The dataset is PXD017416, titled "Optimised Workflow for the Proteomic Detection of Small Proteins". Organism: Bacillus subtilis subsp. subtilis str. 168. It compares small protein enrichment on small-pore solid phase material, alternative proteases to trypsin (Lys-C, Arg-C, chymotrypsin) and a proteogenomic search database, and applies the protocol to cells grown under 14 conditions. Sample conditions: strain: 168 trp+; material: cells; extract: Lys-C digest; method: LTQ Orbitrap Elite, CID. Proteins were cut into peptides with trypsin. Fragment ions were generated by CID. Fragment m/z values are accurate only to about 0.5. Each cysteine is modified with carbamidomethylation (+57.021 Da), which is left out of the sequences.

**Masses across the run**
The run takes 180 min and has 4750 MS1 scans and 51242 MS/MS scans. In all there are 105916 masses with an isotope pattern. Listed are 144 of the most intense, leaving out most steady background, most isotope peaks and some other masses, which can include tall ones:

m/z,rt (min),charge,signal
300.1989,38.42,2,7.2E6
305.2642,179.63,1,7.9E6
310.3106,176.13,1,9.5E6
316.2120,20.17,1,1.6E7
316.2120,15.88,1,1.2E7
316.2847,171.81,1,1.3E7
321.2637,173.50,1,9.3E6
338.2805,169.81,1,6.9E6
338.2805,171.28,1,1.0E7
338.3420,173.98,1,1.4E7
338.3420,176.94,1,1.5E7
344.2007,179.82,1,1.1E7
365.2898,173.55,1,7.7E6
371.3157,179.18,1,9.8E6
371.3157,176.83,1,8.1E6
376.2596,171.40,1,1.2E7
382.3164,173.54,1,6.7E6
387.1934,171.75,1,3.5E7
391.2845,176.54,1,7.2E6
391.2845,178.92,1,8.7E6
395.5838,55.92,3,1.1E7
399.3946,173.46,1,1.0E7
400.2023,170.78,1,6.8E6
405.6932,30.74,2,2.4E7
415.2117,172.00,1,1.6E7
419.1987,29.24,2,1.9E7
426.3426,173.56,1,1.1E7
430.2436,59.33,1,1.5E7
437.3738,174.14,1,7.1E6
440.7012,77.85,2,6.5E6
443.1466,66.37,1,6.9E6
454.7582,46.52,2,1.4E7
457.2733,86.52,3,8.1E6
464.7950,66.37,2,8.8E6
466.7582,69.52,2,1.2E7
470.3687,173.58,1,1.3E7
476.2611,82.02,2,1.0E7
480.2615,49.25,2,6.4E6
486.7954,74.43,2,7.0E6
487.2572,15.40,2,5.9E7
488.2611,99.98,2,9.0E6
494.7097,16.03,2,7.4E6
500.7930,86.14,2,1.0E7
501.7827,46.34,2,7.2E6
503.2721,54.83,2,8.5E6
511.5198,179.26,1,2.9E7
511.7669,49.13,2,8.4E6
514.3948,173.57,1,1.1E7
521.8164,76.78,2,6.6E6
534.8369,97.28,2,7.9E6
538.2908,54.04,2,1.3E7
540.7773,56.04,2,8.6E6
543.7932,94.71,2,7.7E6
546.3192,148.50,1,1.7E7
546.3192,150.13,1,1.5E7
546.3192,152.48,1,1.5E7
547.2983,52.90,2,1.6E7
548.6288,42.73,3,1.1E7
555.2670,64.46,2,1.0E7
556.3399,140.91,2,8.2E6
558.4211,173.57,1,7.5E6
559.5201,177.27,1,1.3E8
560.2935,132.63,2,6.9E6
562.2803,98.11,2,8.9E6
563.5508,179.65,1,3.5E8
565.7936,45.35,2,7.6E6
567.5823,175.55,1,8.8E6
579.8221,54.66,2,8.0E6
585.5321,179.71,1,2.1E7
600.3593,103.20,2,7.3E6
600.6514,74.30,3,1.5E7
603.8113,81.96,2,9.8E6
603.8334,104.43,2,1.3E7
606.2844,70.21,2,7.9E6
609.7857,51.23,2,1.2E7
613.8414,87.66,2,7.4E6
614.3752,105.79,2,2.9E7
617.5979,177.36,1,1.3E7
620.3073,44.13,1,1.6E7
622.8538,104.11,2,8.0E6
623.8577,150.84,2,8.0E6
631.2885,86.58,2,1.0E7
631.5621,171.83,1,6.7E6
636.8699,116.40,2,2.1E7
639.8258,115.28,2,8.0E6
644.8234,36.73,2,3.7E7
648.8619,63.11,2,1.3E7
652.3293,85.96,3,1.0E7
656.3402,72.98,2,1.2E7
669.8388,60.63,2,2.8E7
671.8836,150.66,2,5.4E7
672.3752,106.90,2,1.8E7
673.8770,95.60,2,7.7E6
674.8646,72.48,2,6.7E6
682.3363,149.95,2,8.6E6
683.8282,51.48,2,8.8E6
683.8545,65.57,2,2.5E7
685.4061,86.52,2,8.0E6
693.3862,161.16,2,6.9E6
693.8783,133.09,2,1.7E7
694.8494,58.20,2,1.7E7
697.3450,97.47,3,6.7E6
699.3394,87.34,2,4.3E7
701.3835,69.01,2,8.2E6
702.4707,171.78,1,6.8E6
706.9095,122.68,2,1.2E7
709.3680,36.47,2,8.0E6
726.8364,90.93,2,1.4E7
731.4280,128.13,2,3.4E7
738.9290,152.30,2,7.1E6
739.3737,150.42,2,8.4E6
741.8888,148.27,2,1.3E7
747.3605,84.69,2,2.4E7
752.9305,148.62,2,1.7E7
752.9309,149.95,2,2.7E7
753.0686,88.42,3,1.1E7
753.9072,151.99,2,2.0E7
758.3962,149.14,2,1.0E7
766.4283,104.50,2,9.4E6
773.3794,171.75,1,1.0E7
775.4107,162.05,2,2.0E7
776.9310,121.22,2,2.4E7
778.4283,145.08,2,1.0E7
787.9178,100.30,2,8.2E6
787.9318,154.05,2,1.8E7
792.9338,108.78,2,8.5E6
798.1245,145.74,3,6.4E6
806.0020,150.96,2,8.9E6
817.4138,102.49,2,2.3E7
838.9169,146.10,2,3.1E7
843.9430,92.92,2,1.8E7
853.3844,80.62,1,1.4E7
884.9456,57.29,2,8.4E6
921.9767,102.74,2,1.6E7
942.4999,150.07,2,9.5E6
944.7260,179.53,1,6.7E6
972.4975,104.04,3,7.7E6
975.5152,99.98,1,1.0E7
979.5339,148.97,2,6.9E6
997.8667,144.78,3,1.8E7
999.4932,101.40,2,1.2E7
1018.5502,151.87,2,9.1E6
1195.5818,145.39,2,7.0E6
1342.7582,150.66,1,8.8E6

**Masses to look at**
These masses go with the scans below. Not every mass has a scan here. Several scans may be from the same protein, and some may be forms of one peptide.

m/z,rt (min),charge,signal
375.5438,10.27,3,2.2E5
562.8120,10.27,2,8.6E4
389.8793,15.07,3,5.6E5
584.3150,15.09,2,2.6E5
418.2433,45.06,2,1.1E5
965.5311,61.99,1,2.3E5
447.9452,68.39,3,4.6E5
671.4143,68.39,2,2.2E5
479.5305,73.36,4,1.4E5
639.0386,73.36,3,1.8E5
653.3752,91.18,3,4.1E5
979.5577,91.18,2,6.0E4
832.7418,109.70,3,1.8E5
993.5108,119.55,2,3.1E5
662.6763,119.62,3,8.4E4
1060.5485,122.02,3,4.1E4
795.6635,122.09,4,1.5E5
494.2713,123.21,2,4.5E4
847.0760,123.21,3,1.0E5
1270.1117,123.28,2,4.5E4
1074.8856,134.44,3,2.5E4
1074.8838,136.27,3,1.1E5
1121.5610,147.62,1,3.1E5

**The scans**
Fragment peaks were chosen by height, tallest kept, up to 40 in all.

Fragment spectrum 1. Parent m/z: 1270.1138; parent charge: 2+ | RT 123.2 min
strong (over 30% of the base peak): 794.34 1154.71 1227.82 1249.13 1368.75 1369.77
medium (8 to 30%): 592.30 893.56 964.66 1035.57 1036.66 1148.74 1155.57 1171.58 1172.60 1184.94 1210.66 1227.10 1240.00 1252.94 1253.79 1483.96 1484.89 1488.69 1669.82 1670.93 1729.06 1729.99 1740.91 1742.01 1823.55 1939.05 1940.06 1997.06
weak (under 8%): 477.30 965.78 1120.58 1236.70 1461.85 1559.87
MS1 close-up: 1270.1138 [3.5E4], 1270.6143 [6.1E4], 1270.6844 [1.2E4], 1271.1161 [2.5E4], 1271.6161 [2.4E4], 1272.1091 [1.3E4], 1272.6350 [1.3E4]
Interpretation: [Carbamyl]-KGEVSGPTAWDGYIAAVTTDACVK
Probability correct: 0.70
Alternative assignments: K[Carbamyl]GEVSGPTAWDGYIAAVTTDACVK (confidence 0.15)
The site of the modification is ambiguous.
Explained peaks (top candidate):
477.30,y4
592.30,y5
794.34,y7
893.56,y8
964.66,y9
965.78,y9 13C
1035.57,y10
1036.66,y10 13C
1148.74,y11
1154.71,b11-NH3
1155.57,b11-NH3 13C
1171.58,b11
1184.94,y23^2+
1210.66,b12-H2O
1368.75,y13
1369.77,y13 13C
1483.96,y14
1484.89,y14 13C
1669.82,y15
1740.91,y16
1742.01,y16 13C
1939.05,y18
1940.06,y18 13C

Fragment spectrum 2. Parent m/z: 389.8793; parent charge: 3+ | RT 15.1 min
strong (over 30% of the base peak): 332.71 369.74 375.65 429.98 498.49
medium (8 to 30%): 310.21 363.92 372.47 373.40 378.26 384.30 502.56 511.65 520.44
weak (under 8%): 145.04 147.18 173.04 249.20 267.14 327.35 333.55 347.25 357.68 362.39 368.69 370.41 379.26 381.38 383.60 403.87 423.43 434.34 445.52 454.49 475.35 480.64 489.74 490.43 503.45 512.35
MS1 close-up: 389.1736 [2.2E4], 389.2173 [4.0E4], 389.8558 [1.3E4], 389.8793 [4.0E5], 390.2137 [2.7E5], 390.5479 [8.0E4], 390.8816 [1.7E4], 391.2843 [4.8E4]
Interpretation: [Carbamyl]-EHINRITNK
Probability correct: 0.85
Alternative assignments: -
Explained peaks:
145.04,a1
147.18,y1
173.04,b1
310.21,b2
332.71,y8^3+
373.40,y6^2+
384.30,precursor-H2O^3+
429.98,y7^2+
475.35,y4
498.49,y8^2+
502.56,b8-H2O^2+
511.65,b8^2+

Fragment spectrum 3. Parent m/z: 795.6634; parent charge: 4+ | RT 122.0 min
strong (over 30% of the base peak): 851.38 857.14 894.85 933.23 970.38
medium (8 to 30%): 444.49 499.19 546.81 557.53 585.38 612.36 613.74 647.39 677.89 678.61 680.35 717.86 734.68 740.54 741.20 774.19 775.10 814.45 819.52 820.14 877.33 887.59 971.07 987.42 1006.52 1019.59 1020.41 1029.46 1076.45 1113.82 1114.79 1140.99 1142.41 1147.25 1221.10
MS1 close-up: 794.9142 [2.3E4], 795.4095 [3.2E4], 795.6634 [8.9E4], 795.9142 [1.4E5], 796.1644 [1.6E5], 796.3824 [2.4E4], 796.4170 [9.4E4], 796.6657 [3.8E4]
Interpretation: YGYDIQCEIVGEDGIIKLPEPSSISLRK
Probability correct: 0.99
Alternative assignments: -
Explained peaks:
444.49,y8^2+
499.19,b4
557.53,y10^2+
585.38,y16^3+
612.36,b5
647.39,y18^3+
680.35,y19^3+
734.68,y13^2+
740.54,b6
814.45,y22^3+
819.52,y15^2+
857.14,b15^2+ or y23^3+
877.33,y16^2+
887.59,y8
894.85,y24^3+
933.23,y25^3+
970.38,y18^2+
1019.59,y19^2+
1029.46,b8
1076.45,y20^2+
1113.82,y10
1114.79,y10 13C
1140.99,y21^2+
1147.25,b20^2+
1221.10,y22^2+

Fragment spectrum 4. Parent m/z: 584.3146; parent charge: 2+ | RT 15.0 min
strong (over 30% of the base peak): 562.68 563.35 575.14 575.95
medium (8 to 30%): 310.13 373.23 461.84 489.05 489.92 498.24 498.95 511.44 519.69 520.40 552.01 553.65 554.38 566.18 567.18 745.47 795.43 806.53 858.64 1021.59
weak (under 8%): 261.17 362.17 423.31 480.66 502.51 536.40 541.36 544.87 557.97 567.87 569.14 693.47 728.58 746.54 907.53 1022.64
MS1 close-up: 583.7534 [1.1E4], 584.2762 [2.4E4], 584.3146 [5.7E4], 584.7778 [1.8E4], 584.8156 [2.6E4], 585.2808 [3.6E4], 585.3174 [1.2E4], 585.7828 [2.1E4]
Same neutral mass as scan 2, in a different charge state and at about the same time. Recurring here: that scan's b2, b8^2+ and y6^2+.
Interpretation: [Carbamyl]-EHINRITNK
Probability correct: 0.85
Alternative assignments: -
Explained peaks:
261.17,y2
310.13,b2
362.17,y3
373.23,y6^2+
423.31,b3
511.44,b8^2+
575.14,precursor-H2O^2+
693.47,b5
728.58,y6-NH3
745.47,y6
746.54,y6 13C
806.53,b6
858.64,y7
907.53,b7
1021.59,b8
1022.64,b8 13C

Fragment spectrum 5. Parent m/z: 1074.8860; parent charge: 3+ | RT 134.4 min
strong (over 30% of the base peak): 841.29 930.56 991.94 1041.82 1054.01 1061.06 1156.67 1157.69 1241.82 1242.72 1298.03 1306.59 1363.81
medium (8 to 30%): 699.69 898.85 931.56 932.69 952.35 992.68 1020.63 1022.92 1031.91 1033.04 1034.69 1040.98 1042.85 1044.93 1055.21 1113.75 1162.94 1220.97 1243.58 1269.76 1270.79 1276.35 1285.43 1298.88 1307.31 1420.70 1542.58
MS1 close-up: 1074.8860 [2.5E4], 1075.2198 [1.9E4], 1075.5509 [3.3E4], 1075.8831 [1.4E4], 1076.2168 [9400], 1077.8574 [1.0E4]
Interpretation: not identified

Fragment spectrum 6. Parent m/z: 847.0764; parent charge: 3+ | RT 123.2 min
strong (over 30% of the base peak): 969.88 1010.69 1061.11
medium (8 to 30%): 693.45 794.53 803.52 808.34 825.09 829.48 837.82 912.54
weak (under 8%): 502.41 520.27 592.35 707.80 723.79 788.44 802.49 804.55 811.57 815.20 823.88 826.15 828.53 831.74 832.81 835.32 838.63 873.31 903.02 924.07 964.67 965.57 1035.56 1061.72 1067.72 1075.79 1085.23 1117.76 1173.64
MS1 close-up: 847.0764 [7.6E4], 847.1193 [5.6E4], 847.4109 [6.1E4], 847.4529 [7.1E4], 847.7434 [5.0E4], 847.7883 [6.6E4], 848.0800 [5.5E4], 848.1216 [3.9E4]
Interpretation: [Carbamyl]-KGEVSGPTAWDGYIAAVTTDACVK
Probability correct: 0.25
Alternative assignments: K[Carbamyl]GEVSGPTAWDGYIAAVTTDACVK (confidence 0.10)
The site of the modification is ambiguous.
Explained peaks (top candidate):
592.35,y5
693.45,y6
788.44,b15^2+
794.53,y7
912.54,y17-H2O^2+
924.07,b18^2+
964.67,y9
969.88,y18^2+
1035.56,y10
1067.72,b21^2+

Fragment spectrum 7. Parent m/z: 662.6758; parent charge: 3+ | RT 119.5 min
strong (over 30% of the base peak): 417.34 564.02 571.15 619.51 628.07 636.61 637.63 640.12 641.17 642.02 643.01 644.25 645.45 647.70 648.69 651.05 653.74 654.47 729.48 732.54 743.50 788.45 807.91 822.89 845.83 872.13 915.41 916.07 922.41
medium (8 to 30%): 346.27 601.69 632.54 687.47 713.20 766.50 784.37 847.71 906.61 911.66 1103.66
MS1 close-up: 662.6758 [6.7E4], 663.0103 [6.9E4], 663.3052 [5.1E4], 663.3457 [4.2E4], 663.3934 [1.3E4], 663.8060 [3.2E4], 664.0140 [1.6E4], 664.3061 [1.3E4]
Interpretation: [Carbamyl]-LSGAEIVAVTDVNQEAAQK
Probability correct: 0.80
Alternative assignments: -
Explained peaks:
346.27,y3
417.34,y4
601.69,y11^2+
637.63,y12^2+
713.20,b7
743.50,y14^2+
766.50,b8-H2O
784.37,b8
788.45,y7
807.91,y15^2+
847.71,b17-H2O^2+
872.13,y17^2+
906.61,y18-H2O^2+
911.66,b18-H2O^2+
915.41,y18^2+
1103.66,y10

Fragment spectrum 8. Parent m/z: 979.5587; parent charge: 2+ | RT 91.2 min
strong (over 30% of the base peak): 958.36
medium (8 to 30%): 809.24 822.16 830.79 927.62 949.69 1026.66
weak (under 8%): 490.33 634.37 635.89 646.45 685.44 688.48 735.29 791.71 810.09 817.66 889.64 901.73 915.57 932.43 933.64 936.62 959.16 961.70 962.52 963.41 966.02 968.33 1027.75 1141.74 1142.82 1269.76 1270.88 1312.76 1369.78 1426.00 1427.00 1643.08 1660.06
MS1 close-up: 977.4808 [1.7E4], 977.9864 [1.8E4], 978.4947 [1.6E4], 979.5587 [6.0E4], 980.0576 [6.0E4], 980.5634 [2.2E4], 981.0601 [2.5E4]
Interpretation: NALPHLK[Carbamyl]DPQIVVIETK
Probability correct: 0.85
Alternative assignments: -
Explained peaks:
490.33,y4
646.45,b6
688.48,y6
817.66,b7
830.79,y14^2+
915.57,b8-NH3
932.43,b8
1026.66,y9
1027.75,y9 13C
1141.74,y10
1142.82,y10 13C
1270.88,b11
1312.76,y11
1369.78,b12
1426.00,y12
1427.00,y12 13C
1660.06,y14

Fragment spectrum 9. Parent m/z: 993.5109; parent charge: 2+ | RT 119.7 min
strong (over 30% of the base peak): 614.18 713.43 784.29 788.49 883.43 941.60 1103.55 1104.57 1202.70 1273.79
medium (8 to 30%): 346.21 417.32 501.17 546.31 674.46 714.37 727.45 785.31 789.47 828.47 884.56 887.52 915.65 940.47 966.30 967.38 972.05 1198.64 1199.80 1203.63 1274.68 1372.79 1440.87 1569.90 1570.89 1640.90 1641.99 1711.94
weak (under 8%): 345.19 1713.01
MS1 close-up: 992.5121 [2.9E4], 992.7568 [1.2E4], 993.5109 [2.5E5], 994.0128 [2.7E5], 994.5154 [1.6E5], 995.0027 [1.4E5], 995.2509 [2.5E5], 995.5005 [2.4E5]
Interpretation: [Carbamyl]-LSGAEIVAVTDVNQEAAQK
Probability correct: 0.90
Alternative assignments: -
Explained peaks:
346.21,y3
417.32,y4
501.17,b5
546.31,y5
614.18,b6
674.46,y6
713.43,b7
714.37,b7 13C
784.29,b8
785.31,b8 13C
788.49,y7
789.47,y7 13C
883.43,b9
884.56,b9 13C
887.52,y8
915.65,y18^2+
1103.55,y10
1104.57,y10 13C
1198.64,b12
1199.80,b12 13C
1202.70,y11
1203.63,y11 13C
1273.79,y12
1274.68,y12 13C
1372.79,y13
1440.87,b14
1569.90,b15
1640.90,b16
1641.99,b16 13C
1711.94,b17
1713.01,b17 13C

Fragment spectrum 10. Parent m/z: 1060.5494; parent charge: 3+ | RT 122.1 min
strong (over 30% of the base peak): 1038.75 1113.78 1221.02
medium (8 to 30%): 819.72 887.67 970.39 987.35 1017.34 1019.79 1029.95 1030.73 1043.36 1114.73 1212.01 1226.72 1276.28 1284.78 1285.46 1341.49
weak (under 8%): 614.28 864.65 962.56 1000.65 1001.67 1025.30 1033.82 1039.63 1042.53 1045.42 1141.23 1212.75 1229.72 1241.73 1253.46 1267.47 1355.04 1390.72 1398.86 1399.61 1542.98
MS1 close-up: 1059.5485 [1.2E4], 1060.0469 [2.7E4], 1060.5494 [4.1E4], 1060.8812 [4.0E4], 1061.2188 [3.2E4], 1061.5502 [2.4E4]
The same neutral mass as scan 3, in a different charge state and at about the same time. The peaks in common include that scan's y8, y10, y15^2+, y18^2+, y19^2+ and y22^2+.
Interpretation: YGYDIQCEIVGEDGIIKLPEPSSISLRK
Probability correct: 0.90
Alternative assignments: -
Explained peaks:
819.72,y15^2+
887.67,y8
970.39,y18^2+
987.35,y26^3+
1019.79,y19^2+
1025.30,b18-H2O^2+
1113.78,y10
1114.73,y10 13C
1212.01,y22-H2O^2+
1221.02,y22^2+
1226.72,y11
1241.73,b10
1284.78,y23^2+
1341.49,y24^2+
1355.04,y12
1398.86,y25^2+
1542.98,b13

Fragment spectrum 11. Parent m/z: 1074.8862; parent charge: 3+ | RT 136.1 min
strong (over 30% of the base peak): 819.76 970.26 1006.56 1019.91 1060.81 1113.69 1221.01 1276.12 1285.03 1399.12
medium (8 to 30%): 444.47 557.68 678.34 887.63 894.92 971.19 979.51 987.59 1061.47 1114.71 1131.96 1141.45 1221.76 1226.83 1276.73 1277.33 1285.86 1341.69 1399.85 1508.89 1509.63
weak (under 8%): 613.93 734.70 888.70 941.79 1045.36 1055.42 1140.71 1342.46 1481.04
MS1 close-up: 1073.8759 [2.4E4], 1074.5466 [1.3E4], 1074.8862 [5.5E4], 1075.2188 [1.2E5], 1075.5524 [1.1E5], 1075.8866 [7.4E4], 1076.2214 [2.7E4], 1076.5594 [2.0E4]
Interpretation: [Carbamyl]-YGYDIQCEIVGEDGIIKLPEPSSISLRK
Probability correct: 0.35
Alternative assignments: -
Explained peaks:
444.47,y8^2+
557.68,y10^2+
613.93,y11^2+
678.34,y12^2+
734.70,y13^2+
819.76,y15^2+
887.63,y8
888.70,y8 13C
894.92,y24^3+
941.79,y17^2+
970.26,y18^2+
987.59,y26^3+
1006.56,y27^3+
1019.91,y19^2+
1055.42,b8-NH3
1113.69,y10
1114.71,y10 13C
1131.96,y21-H2O^2+
1140.71,y21^2+
1221.01,y22^2+
1226.83,y11
1285.03,y23^2+
1341.69,b11
1399.12,y25^2+
1508.89,y27^2+

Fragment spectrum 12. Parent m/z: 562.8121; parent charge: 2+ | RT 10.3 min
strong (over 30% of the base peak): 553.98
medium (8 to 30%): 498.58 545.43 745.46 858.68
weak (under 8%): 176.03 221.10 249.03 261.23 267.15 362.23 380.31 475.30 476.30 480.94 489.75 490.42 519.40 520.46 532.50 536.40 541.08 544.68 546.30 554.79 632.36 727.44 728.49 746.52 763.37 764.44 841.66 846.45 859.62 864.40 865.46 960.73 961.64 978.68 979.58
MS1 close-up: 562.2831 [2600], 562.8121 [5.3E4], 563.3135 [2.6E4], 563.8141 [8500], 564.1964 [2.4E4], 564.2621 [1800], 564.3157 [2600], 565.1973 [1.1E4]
Relative to scan 4, this peptide measures about 43.01 Da lighter. Recurring here: that scan's y2, y6 and y7. Shifted by that mass: scan 4's b2 to 267.15, b3 to 380.31, b6 to 763.37, b7 to 864.40.
Interpretation: EHINRITNK
Probability correct: 0.99
Alternative assignments: -
Explained peaks:
249.03,b2-H2O
261.23,y2
267.15,b2
380.31,b3
475.30,y4
498.58,y8^2+
553.98,precursor-H2O^2+
632.36,b5-H2O
727.44,y6-H2O
728.49,y6-NH3
745.46,y6
763.37,b6
764.44,b6 13C
841.66,y7-NH3
846.45,b7-H2O
858.68,y7
859.62,y7 13C
864.40,b7
865.46,b7 13C
961.64,b8-NH3

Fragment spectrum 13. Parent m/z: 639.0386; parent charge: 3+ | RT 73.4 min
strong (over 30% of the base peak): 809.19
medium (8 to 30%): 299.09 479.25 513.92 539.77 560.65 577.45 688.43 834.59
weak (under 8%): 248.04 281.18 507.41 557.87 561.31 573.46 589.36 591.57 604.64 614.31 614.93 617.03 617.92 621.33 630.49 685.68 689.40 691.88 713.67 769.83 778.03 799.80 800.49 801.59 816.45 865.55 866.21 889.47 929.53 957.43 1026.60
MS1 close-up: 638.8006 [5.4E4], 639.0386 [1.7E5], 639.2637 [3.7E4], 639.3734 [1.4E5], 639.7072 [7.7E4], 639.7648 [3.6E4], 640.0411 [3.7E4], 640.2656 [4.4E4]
Relative to scan 8, the neutral mass is about 43.01 Da lighter. The peaks in common include scan 8's y6 and y9. Shifted by that mass, divided by the ion's charge: scan 8's b8 to 889.47, y14^2+ to 809.19.
Interpretation: NALPHLKDPQIVVIETK
Probability correct: 0.99
Alternative assignments: -
Explained peaks:
281.18,b3-H2O
299.09,b3
513.92,y9^2+
539.77,y14^3+
557.87,b10^2+
577.45,y15^3+
589.36,y5
614.31,b11^2+
688.43,y6
689.40,y6 13C
691.88,y12^2+
801.59,y7
809.19,y14^2+
834.59,b15^2+
865.55,y15^2+
889.47,b8
929.53,y8
1026.60,y9

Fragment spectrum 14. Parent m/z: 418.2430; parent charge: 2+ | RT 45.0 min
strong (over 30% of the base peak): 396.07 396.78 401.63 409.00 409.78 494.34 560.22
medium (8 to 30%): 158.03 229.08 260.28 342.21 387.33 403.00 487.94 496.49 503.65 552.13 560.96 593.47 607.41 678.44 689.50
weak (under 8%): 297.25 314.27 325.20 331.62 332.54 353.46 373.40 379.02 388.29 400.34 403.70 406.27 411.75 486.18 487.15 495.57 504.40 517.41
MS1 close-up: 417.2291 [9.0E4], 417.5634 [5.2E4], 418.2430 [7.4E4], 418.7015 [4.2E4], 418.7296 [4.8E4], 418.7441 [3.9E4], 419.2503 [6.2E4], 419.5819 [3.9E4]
Interpretation: [Carbamyl]-NALPHLK
Probability correct: 0.75
Alternative assignments: -
Explained peaks:
158.03,b1
229.08,b2
260.28,y2
314.27,a3
325.20,b3-NH3
342.21,b3
409.00,precursor-H2O^2+
494.34,y4
607.41,y5
678.44,y6
689.50,b6

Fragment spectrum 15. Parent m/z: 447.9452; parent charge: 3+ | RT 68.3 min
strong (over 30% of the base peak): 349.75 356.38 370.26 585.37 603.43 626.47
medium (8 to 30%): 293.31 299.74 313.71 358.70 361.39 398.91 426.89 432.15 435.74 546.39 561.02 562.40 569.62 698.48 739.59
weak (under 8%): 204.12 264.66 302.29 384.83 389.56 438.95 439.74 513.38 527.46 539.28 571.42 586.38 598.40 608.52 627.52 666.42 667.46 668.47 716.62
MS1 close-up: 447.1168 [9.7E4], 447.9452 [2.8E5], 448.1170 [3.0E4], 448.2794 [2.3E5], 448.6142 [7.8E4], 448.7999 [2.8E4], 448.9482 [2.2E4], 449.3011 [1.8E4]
Interpretation: SLRIGVIGTGAIGK
Probability correct: 0.99
Alternative assignments: -
Explained peaks:
204.12,y2
293.31,y7-H2O^2+
302.29,y7^2+
313.71,b6^2+
349.75,y8-H2O^2+
358.70,y8^2+
361.39,b7-H2O^2+
370.26,b7^2+ or y4-H2O
398.91,b8^2+
513.38,b11^2+
527.46,b5
546.39,y6
561.02,b12-H2O^2+
562.40,y12-H2O^2+
571.42,y12^2+
603.43,y7
608.52,b6-H2O
626.47,b6
627.52,b6 13C
698.48,y8-H2O
716.62,y8
739.59,b7

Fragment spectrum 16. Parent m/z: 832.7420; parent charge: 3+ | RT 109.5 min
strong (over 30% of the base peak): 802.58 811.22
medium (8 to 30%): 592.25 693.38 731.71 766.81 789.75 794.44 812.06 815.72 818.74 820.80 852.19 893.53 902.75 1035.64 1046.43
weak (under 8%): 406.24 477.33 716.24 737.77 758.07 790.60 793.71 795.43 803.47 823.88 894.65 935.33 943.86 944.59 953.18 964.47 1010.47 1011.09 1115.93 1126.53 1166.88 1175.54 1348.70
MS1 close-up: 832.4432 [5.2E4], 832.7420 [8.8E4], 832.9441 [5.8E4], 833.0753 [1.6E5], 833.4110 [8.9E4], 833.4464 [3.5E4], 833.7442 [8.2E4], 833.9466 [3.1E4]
Interpretation: KGEVSGPTAWDGYIAAVTTDACVK
Probability correct: 0.90
Alternative assignments: -
Explained peaks:
406.24,y3
477.33,y4
592.25,y5
693.38,y6
731.71,b14^2+
758.07,b15-H2O^2+
766.81,b15^2+
794.44,y7
795.43,y7 13C
802.58,b16^2+
852.19,b17^2+
893.53,y8
894.65,y8 13C
902.75,b18^2+
953.18,b19^2+
964.47,y9
1010.47,b20^2+
1035.64,y10
1046.43,b21^2+
1348.70,b13

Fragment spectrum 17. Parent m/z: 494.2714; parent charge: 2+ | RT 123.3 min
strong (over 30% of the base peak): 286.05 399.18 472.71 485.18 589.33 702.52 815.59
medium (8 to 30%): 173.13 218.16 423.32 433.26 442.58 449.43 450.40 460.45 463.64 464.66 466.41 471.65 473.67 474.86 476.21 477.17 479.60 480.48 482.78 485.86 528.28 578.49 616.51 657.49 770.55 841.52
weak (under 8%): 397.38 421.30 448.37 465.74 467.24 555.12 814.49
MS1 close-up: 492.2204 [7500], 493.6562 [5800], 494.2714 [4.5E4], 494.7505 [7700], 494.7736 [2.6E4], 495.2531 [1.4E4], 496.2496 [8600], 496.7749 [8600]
Interpretation: [Carbamyl]-ELLEELAK
Probability correct: 0.90
Alternative assignments: -
Explained peaks:
173.13,b1
218.16,y2
286.05,b2
399.18,b3
460.45,y4
485.18,precursor-H2O^2+
528.28,b4
589.33,y5
657.49,b5
702.52,y6
770.55,b6
815.59,y7
841.52,b7

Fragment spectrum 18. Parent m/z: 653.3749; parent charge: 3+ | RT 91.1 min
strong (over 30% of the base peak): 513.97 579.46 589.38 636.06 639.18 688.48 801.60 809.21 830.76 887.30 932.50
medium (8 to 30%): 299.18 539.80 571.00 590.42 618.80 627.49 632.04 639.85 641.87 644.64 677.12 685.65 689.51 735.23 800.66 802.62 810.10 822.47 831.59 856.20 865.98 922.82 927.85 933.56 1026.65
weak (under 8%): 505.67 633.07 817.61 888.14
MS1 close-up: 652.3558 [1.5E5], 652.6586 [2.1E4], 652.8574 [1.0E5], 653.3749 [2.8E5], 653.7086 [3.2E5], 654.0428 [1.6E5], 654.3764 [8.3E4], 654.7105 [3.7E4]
Interpretation: none found

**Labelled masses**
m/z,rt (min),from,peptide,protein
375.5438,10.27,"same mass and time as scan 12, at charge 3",EHINRITNK,iolG
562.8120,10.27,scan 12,EHINRITNK,iolG
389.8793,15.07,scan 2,[Carbamyl]-EHINRITNK,iolG
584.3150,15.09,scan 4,[Carbamyl]-EHINRITNK,iolG
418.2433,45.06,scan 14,[Carbamyl]-NALPHLK (uncertain),"iolG, if the peptide is right"
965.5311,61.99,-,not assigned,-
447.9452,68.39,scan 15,SLRIGVIGTGAIGK,iolG
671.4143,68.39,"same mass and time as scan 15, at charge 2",SLRIGVIGTGAIGK,iolG
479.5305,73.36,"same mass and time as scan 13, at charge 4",NALPHLKDPQIVVIETK,iolG
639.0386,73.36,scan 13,NALPHLKDPQIVVIETK,iolG
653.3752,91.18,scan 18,not assigned,-
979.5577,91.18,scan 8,NALPHLK[Carbamyl]DPQIVVIETK,iolG
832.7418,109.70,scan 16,KGEVSGPTAWDGYIAAVTTDACVK,iolG
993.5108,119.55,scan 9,[Carbamyl]-LSGAEIVAVTDVNQEAAQK,iolG
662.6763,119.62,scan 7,[Carbamyl]-LSGAEIVAVTDVNQEAAQK (uncertain),"iolG, if the peptide is right"
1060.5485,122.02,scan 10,YGYDIQCEIVGEDGIIKLPEPSSISLRK,iolG
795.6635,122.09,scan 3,YGYDIQCEIVGEDGIIKLPEPSSISLRK,iolG
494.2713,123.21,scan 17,[Carbamyl]-ELLEELAK,yonI
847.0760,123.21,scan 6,[Carbamyl]-KGEVSGPTAWDGYIAAVTTDACVK (only a guess),"iolG, if the peptide is right"
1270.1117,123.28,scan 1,[Carbamyl]-KGEVSGPTAWDGYIAAVTTDACVK (site uncertain),iolG
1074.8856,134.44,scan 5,not assigned,-
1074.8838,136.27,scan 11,[Carbamyl]-YGYDIQCEIVGEDGIIKLPEPSSISLRK (only a guess),"iolG, if the peptide is right"
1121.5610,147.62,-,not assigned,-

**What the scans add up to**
- Scans 1, 2, 3, 4, 8, 9, 10, 12, 13, 15 and 16: 6 peptides of Inositol 2-dehydrogenase/D-chiro-inositol 3-dehydrogenase (iolG, P26935). These scans cover residues 2-43, 202-218, 233-260 and 294-317 of its 344 residues. Scans 6, 7, 11 and 14 may belong here too.